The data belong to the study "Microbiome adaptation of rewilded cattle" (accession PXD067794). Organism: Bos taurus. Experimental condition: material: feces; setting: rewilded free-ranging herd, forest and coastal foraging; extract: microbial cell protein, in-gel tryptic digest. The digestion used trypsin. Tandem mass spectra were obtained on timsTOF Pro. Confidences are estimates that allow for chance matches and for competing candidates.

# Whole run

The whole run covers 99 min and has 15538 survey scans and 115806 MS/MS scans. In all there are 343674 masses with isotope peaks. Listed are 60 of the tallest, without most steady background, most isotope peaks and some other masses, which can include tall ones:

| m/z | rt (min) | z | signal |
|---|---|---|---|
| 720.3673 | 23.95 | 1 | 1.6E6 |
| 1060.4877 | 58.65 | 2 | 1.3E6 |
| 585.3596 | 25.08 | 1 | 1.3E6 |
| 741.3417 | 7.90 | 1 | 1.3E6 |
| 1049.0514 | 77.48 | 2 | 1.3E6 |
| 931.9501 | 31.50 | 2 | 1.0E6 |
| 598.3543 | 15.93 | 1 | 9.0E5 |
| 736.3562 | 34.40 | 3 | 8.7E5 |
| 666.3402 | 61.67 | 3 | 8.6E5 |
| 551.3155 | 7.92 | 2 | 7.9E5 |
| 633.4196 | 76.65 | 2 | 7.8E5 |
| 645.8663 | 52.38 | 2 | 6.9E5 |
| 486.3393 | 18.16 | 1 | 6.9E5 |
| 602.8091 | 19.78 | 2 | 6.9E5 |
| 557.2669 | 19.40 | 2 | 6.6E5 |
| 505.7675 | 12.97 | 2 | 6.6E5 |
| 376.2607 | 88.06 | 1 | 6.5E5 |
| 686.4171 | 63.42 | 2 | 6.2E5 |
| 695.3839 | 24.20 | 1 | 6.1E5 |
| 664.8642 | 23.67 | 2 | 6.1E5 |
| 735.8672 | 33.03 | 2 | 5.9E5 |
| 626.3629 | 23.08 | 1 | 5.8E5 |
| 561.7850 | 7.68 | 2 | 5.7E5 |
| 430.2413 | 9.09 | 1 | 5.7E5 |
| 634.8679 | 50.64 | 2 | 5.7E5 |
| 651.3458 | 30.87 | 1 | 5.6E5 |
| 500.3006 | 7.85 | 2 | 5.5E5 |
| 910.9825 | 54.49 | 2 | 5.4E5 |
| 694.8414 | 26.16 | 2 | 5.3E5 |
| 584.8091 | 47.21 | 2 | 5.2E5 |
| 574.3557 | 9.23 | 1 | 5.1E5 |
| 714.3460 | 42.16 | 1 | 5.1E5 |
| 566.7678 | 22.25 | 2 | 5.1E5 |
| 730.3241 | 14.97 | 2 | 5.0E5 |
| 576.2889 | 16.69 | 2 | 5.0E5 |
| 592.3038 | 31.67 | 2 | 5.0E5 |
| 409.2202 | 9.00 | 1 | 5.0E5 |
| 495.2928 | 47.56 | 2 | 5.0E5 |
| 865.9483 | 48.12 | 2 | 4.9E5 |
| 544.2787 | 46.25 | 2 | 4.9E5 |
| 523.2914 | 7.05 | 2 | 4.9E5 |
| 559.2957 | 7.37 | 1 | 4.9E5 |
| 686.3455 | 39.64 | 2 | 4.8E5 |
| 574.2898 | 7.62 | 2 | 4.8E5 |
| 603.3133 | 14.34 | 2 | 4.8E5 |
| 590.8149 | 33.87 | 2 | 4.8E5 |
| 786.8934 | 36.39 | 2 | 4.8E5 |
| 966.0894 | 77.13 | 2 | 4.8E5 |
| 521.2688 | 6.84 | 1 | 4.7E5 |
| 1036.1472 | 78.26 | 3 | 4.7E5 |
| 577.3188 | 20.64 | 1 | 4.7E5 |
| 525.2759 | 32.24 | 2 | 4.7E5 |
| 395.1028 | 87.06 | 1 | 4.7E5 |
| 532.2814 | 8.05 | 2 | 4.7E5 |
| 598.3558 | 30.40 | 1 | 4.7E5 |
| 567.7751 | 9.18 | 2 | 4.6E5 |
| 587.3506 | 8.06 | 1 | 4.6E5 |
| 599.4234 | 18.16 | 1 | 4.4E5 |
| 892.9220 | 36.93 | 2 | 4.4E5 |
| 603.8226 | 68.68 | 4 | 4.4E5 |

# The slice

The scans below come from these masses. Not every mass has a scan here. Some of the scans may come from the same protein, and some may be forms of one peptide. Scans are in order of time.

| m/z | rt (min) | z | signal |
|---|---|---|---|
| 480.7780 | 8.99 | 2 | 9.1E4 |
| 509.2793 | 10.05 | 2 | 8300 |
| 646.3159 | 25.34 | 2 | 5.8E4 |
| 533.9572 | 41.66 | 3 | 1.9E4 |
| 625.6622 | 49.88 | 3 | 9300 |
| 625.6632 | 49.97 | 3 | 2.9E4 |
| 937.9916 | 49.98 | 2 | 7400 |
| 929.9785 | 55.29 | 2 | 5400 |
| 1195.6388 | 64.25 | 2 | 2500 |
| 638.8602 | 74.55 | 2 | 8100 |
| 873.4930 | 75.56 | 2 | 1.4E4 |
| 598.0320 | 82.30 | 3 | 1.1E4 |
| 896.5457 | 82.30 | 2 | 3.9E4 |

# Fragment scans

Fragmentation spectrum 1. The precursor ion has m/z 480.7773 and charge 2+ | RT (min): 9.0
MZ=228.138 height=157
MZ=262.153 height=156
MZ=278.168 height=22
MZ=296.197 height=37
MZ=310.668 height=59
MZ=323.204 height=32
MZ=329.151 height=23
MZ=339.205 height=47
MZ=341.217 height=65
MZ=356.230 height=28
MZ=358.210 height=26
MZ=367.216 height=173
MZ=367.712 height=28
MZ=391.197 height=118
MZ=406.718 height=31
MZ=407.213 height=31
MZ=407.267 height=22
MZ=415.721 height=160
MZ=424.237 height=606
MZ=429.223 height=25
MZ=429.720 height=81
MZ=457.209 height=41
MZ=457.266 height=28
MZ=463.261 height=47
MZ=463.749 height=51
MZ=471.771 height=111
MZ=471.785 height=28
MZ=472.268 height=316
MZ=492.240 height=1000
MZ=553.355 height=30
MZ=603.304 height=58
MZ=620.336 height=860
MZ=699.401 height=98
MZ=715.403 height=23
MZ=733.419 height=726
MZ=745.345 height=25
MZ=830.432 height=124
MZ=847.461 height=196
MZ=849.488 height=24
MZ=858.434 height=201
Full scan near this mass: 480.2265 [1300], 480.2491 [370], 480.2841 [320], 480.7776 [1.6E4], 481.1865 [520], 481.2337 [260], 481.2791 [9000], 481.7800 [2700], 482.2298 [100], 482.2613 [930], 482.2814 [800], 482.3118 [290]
Assignment: LNLKTESR
Confidence: 0.99
From: Complement C4 (C4, P01030)
Marked peaks:
mz,ion
492.240,y4
620.336,y5
733.419,y6
424.237,y7(2+)
472.268,precursor-NH3(2+)
847.461,y7
367.216,y6(2+)
415.721,y7-NH3(2+)
228.138,b2
262.153,y2
830.432,y7-NH3
391.197,y3
471.771,precursor-H2O(2+)
699.401,b6
341.217,b3
310.668,y5(2+)
603.304,y5-NH3
323.204,b3-H2O
356.230,int. NLK
358.210,y6-H2O(2+)
715.403,y6-H2O

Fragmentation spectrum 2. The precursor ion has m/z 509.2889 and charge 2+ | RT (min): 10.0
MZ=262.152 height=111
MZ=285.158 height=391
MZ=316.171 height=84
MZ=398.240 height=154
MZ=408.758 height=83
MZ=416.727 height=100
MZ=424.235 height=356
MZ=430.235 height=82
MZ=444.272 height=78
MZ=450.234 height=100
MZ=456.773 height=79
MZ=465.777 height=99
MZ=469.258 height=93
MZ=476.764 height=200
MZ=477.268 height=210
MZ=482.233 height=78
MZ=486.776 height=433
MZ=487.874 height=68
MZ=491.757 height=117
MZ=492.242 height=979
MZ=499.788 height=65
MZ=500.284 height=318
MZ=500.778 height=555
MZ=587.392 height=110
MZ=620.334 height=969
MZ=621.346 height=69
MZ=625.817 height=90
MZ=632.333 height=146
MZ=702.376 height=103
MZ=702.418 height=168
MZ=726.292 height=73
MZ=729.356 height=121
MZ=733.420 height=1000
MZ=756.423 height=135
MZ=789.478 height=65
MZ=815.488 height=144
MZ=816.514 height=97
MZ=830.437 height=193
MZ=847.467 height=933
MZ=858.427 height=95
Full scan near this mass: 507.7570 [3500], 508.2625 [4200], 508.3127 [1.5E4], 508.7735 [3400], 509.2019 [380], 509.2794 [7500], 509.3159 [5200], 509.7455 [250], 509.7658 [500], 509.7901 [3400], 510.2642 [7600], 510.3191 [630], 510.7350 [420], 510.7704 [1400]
Against scan 1, this peptide measures about 57.02 Da heavier. Shared peaks include scan 1's y2, y4, y5, y6, y7 and y7(2+). Moved by the same mass: that scan's b2 to 285.158, b3 to 398.240, b6 to 756.423.
Assignment: [Carbamidomethyl]-LNLKTESR
Confidence: 0.80
From: Complement C4 (C4, P01030), if the peptide is right
Marked peaks:
mz,ion
733.420,y6
492.242,y4
620.334,y5
847.467,y7
500.778,precursor-NH3(2+)
285.158,b2
424.235,y7(2+)
500.284,precursor-H2O(2+)
830.437,y7-NH3
398.240,b3
756.423,b6
262.152,y2

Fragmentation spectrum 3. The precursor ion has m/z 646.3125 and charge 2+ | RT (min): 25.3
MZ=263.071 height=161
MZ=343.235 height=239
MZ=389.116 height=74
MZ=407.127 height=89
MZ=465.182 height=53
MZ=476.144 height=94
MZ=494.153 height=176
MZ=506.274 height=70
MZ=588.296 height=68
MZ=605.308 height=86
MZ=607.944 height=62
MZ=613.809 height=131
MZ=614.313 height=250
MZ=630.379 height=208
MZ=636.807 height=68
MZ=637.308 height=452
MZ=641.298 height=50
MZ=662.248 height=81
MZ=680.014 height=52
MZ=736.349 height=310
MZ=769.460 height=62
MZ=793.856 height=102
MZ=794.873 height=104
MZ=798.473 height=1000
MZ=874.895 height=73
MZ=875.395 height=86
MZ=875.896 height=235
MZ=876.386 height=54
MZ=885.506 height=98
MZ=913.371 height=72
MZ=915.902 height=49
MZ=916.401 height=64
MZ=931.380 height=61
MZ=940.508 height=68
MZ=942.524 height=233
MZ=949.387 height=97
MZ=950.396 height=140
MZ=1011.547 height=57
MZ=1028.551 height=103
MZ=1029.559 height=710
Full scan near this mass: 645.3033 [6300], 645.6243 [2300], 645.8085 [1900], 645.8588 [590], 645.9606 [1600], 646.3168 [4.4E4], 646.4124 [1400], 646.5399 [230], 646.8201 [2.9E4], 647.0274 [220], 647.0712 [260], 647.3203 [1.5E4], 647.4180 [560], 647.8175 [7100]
Assignment: DM[Oxidation]SGSPASSIPVK
Confidence: 0.99
From: Complement C4 (C4, P01030)
Marked peaks:
mz,ion
798.473,y8
1029.559,y11
637.308,precursor-H2O(2+)
614.313,precursor-CH4SO(2+)
343.235,y3
942.524,y10
630.379,y6
494.153,b5
263.071,b2
885.506,y9
949.387,b10
476.144,b5-H2O
407.127,b4
662.248,b7
389.116,b4-H2O
506.274,y11-H2O(2+)
931.380,b10-H2O
1011.547,y11-H2O

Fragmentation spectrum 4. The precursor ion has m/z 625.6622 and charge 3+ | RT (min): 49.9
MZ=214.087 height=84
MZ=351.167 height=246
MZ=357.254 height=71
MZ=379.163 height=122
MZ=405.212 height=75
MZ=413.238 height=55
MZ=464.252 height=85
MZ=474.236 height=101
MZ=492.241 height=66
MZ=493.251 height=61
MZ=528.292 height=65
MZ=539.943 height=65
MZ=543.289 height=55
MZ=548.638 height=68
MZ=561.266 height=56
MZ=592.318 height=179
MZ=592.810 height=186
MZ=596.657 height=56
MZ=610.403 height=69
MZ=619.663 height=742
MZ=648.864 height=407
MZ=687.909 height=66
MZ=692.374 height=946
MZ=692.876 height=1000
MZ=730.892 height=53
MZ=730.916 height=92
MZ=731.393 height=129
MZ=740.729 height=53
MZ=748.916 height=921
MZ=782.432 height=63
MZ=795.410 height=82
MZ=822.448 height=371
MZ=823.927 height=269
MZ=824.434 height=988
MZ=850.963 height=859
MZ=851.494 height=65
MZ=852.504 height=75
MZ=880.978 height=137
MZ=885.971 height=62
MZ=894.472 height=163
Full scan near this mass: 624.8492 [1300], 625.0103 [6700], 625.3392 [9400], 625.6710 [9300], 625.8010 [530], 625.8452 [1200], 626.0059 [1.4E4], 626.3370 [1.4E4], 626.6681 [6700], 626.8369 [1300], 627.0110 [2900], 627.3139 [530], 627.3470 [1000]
Assignment: SSGFLSIEW[Oxidation]QNPRPLK
Confidence: 0.65
From: Complement C4 (C4, P01030), if the peptide is right
Marked peaks:
mz,ion
692.374,b7
748.916,y12(2+)
850.963,y14(2+)
619.663,precursor-H2O(3+)
648.864,y10(2+)
822.448,y13(2+)
351.167,a4
592.318,y9(2+)
894.472,y15(2+)
379.163,b4
474.236,b5-H2O
464.252,a5
405.212,int. SGFL
852.504,y7
357.254,y3
610.403,y5
548.638,y13(3+)
492.241,b5
885.971,y15-NH3(2+)
561.266,b6-H2O
596.657,y15(3+)

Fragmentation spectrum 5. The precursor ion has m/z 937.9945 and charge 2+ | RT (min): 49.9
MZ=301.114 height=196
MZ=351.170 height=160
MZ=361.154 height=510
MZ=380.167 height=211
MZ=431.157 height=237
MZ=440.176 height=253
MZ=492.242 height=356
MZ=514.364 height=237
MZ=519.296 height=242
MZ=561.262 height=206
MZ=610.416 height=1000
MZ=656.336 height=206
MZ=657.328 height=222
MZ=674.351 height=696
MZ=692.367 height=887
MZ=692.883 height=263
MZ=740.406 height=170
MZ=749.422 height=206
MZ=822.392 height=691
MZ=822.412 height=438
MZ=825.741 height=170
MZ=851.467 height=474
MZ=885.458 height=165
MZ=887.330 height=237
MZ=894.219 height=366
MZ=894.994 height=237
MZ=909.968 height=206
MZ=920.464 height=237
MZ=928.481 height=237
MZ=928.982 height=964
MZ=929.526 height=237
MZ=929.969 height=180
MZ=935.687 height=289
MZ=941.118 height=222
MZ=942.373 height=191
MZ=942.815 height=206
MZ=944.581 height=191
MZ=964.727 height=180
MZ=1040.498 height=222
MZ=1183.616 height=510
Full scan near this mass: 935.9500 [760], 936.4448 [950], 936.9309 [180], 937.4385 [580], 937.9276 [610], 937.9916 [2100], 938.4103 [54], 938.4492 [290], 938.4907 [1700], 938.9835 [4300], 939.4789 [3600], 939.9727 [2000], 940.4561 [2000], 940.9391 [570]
Assignment: no reliable match

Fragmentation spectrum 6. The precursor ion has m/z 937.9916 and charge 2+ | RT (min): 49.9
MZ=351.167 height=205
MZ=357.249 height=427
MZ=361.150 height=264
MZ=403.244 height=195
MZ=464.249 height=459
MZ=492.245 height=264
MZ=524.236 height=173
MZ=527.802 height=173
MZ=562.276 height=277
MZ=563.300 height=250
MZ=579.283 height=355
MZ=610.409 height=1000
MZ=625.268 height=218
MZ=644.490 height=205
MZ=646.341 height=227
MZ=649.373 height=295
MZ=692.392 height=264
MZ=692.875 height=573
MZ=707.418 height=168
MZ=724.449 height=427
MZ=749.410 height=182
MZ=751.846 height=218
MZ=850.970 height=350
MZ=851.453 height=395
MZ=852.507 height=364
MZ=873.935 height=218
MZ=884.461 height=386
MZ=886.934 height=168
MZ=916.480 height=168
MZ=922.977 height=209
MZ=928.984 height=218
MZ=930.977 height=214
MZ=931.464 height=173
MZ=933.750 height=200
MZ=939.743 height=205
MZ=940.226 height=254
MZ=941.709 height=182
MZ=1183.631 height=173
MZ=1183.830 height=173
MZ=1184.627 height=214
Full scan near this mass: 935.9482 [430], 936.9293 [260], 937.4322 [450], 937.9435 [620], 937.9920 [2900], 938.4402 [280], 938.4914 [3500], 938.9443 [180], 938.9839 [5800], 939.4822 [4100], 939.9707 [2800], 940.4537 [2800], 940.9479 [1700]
Assignment: SSGFLSIEW[Oxidation]QNPRPLK
Confidence: 0.90
From: Complement C4 (C4, P01030)
Marked peaks:
mz,ion
610.409,y5
357.249,y3
724.449,y6
852.507,y7
579.283,b6
850.970,y14(2+)
361.150,b4-H2O
492.245,b5
928.984,precursor-H2O(2+)
1184.627,y9 M+1
527.802,y8(2+)
1183.631,y9
707.418,y6-NH3

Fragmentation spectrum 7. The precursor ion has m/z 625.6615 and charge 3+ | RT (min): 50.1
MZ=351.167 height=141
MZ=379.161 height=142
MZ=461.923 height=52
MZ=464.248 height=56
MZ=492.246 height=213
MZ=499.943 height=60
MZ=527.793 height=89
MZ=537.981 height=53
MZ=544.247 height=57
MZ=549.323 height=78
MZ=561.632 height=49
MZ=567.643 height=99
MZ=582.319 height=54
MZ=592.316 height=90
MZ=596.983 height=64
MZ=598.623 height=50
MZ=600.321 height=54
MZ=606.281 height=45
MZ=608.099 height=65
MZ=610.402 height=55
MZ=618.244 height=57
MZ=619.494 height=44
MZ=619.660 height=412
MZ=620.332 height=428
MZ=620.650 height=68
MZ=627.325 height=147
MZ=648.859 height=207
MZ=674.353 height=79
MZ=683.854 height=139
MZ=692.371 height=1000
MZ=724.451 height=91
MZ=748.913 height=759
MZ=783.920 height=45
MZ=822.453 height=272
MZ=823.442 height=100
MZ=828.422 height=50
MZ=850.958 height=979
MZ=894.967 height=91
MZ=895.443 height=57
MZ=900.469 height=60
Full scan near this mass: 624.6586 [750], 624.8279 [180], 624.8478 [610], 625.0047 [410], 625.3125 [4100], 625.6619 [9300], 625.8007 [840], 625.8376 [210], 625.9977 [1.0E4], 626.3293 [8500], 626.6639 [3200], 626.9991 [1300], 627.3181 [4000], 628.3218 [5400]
Same neutral mass as scan 6, at another charge and at about the same time. The peaks in common include scan 6's b5, y5, y6, y8(2+) and y14(2+).
Assignment: SSGFLSIEW[Oxidation]QNPRPLK
Confidence: 0.70
From: Complement C4 (C4, P01030), if the peptide is right
Marked peaks:
mz,ion
692.371,b7
850.958,y14(2+)
748.913,y12(2+)
619.660,precursor-H2O(3+)
822.453,y13(2+)
492.246,b5
648.859,y10(2+)
379.161,b4
351.167,a4
683.854,y11-NH3(2+)
567.643,y14(3+)
724.451,y6
592.316,y9(2+)
527.793,y8(2+)
674.353,b7-H2O
464.248,a5
610.402,y5

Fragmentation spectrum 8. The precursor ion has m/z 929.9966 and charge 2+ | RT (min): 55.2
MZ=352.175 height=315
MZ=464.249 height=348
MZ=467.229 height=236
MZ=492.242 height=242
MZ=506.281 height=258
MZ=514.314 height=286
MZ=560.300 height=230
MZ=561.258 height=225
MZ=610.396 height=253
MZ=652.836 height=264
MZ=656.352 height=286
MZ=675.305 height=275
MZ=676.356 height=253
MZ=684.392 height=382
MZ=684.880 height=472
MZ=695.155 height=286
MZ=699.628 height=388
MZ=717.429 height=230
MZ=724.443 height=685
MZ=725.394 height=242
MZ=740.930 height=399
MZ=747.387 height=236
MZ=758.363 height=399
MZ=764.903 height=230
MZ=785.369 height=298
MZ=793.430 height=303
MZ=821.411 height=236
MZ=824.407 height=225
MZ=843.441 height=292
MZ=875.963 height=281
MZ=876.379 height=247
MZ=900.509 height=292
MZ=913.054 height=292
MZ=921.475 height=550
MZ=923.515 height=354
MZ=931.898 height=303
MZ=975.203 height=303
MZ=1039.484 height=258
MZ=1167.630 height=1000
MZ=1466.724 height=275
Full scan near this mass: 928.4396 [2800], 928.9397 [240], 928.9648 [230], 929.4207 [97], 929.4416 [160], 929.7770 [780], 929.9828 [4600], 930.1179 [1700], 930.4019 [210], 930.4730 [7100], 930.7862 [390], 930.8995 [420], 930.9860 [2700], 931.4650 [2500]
Compared with scan 6, this peptide measures about 15.99 Da lighter. The peaks in common include that scan's b5, y5 and y6. Shifted by that mass: scan 6's y9 to 1167.630.
Assignment: SSGFLSIEWQNPRPLK
Confidence: 0.90
From: Complement C4 (C4, P01030)
Marked peaks:
mz,ion
1167.630,y9
724.443,y6
921.475,precursor-NH3(2+)
740.930,y12(2+)
464.249,a5
610.396,y5
492.242,b5
821.411,b8
561.258,b6-H2O

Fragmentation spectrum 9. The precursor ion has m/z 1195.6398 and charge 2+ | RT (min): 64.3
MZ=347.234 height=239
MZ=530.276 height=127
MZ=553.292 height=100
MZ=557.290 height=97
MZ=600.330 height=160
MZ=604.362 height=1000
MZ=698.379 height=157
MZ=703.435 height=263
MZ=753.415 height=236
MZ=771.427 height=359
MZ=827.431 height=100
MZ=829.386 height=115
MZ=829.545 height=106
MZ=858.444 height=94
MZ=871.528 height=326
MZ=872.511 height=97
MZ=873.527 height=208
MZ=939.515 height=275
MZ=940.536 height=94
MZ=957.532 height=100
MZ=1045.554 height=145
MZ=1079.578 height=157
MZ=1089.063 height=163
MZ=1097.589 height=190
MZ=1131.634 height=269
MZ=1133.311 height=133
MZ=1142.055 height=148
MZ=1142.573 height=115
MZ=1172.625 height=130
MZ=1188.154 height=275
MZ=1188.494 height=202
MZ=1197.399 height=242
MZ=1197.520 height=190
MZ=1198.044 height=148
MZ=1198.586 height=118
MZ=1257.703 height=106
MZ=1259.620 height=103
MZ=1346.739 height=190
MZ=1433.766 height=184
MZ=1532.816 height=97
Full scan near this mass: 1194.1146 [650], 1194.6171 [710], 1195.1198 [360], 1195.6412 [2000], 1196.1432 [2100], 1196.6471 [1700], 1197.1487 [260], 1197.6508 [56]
Assignment: TISEVQLSVSAGSPYPAVGSLTVK
Confidence: 0.90
From: Complement C4 (C4, P01030)
Marked peaks:
mz,ion
604.362,y6
771.427,b7
871.528,y9
939.515,b9-H2O
1131.634,y11
703.435,y7
347.234,y3
753.415,b7-H2O
1097.589,b11-H2O
1346.739,y14
1433.766,y15
1079.578,y22-H2O(2+)
1172.625,b12
530.276,b5
1257.703,y13-H2O
957.532,b9
1532.816,y16
858.444,b8

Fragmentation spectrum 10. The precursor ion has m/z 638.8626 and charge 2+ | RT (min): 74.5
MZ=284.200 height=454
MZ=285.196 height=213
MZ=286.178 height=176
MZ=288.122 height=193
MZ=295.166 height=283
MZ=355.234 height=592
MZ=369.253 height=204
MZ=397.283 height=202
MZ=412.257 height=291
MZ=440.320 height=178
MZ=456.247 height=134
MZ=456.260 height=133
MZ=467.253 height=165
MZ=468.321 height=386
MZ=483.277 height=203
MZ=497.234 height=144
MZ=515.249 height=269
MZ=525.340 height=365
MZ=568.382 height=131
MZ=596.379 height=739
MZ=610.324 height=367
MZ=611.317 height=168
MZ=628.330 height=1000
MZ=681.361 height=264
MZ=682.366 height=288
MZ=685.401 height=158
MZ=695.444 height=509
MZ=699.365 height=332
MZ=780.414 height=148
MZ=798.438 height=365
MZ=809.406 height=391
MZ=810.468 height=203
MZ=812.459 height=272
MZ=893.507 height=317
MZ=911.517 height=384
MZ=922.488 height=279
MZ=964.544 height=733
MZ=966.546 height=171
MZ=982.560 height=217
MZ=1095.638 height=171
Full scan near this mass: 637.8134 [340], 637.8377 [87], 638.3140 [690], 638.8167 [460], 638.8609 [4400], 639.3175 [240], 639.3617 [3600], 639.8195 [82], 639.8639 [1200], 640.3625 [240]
Assignment: ALVALGAVDTALY
Confidence: 0.99
From: Complement C4 (C4, P01030)
Marked peaks:
mz,ion
596.379,b7
964.544,b11-H2O
355.234,b4
695.444,b8
284.200,b3
809.406,y8
468.321,b5
911.517,b10
525.340,b6
893.507,b10-H2O
295.166,y2
922.488,y9
982.560,b11
810.468,b9
397.283,int. LVAL
288.122,int. DTA
440.320,a5
286.178,int. TAL
1095.638,b12
467.253,y4
568.382,a7

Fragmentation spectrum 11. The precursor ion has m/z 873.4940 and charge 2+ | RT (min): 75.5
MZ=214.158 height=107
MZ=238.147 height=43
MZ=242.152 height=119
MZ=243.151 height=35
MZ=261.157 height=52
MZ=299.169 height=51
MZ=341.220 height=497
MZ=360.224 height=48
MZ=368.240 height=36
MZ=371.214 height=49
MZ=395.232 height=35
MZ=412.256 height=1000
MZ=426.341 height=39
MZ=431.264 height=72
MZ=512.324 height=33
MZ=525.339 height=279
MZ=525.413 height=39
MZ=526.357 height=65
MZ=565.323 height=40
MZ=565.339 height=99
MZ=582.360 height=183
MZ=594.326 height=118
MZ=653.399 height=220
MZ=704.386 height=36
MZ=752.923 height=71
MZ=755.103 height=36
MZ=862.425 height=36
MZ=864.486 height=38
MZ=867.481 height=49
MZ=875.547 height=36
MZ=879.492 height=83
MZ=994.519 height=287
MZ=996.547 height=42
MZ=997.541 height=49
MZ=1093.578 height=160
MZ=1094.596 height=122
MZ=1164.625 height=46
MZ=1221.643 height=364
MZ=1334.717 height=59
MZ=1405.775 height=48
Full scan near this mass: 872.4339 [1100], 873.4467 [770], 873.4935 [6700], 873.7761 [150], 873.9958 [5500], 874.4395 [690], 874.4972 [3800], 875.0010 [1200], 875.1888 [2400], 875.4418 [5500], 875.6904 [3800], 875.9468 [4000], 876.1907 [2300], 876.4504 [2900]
Assignment: [Carbamidomethyl]-ALVALGAVDTALYAVGGK
Confidence: 0.75
From: Complement C4 (C4, P01030), if the peptide is right
Marked peaks:
mz,ion
412.256,b4
341.220,b3
1221.643,y13
994.519,y10
525.339,b5
653.399,b7
582.360,b6
1093.578,y11
242.152,b2
594.326,y6
214.158,a2
879.492,y9
431.264,y5
752.923,y16(2+)
1334.717,y14
261.157,y3
360.224,y4
1405.775,y15
1164.625,y12
864.486,precursor-H2O(2+)

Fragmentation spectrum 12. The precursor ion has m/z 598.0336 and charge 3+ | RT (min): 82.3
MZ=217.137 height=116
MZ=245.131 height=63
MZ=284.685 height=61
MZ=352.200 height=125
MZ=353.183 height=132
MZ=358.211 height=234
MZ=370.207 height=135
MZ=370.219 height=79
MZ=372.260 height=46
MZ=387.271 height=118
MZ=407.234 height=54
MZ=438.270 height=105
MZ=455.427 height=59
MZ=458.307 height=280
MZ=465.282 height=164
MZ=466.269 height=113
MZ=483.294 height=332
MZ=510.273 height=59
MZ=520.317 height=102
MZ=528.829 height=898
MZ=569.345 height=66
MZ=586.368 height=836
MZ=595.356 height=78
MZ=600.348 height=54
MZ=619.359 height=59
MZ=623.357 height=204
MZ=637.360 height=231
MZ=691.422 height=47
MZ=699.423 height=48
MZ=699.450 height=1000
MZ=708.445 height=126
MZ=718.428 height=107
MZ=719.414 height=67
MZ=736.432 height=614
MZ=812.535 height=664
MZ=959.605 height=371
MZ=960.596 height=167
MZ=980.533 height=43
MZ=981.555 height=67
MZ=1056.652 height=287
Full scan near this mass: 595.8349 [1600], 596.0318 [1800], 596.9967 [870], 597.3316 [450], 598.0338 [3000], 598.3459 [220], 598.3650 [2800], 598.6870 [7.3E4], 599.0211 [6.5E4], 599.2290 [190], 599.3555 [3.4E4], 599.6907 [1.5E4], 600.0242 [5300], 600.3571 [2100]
Assignment: QQLIPGVPFLLQALVR
Confidence: 0.99
From: Complement C4 (C4, P01030)
Marked peaks:
mz,ion
699.450,y6
528.829,y9(2+)
586.368,y5
812.535,y7
736.432,b7
959.605,y8
483.294,b4
1056.652,y9
458.307,y4
358.211,int. PFL
637.360,b6
465.282,b4-H2O
370.207,b3
353.183,b3-NH3
352.200,b3-H2O
387.271,y3
466.269,b4-NH3
718.428,b7-H2O
520.317,y9-NH3(2+)
719.414,b7-NH3
569.345,y5-NH3
619.359,b6-H2O

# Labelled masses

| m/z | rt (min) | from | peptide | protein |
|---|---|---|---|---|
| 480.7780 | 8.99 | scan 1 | LNLKTESR | C4 |
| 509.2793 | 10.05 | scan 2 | [Carbamidomethyl]-LNLKTESR (uncertain) | C4, if the peptide is right |
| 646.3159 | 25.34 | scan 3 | DM[Oxidation]SGSPASSIPVK | C4 |
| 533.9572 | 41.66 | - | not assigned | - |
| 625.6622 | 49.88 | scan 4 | SSGFLSIEW[Oxidation]QNPRPLK (uncertain) | C4, if the peptide is right |
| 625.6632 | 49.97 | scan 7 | SSGFLSIEW[Oxidation]QNPRPLK (uncertain) | C4, if the peptide is right |
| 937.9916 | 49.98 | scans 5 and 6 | SSGFLSIEW[Oxidation]QNPRPLK | C4 |
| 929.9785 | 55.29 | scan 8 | SSGFLSIEWQNPRPLK | C4 |
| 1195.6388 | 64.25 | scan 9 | TISEVQLSVSAGSPYPAVGSLTVK | C4 |
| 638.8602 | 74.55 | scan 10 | ALVALGAVDTALY | C4 |
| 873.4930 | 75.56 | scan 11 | [Carbamidomethyl]-ALVALGAVDTALYAVGGK (uncertain) | C4, if the peptide is right |
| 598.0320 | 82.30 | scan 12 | QQLIPGVPFLLQALVR | C4 |
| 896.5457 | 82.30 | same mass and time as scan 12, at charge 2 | QQLIPGVPFLLQALVR | C4 |

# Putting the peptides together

- Scans 1, 3, 6, 8, 9, 10 and 12: 6 peptides of Complement C4 (C4, P01030). These scans cover residues 375-403, 438-461, 467-482 and 587-607 of its 1741 residues. Scans 2, 4, 7 and 11 may belong here too.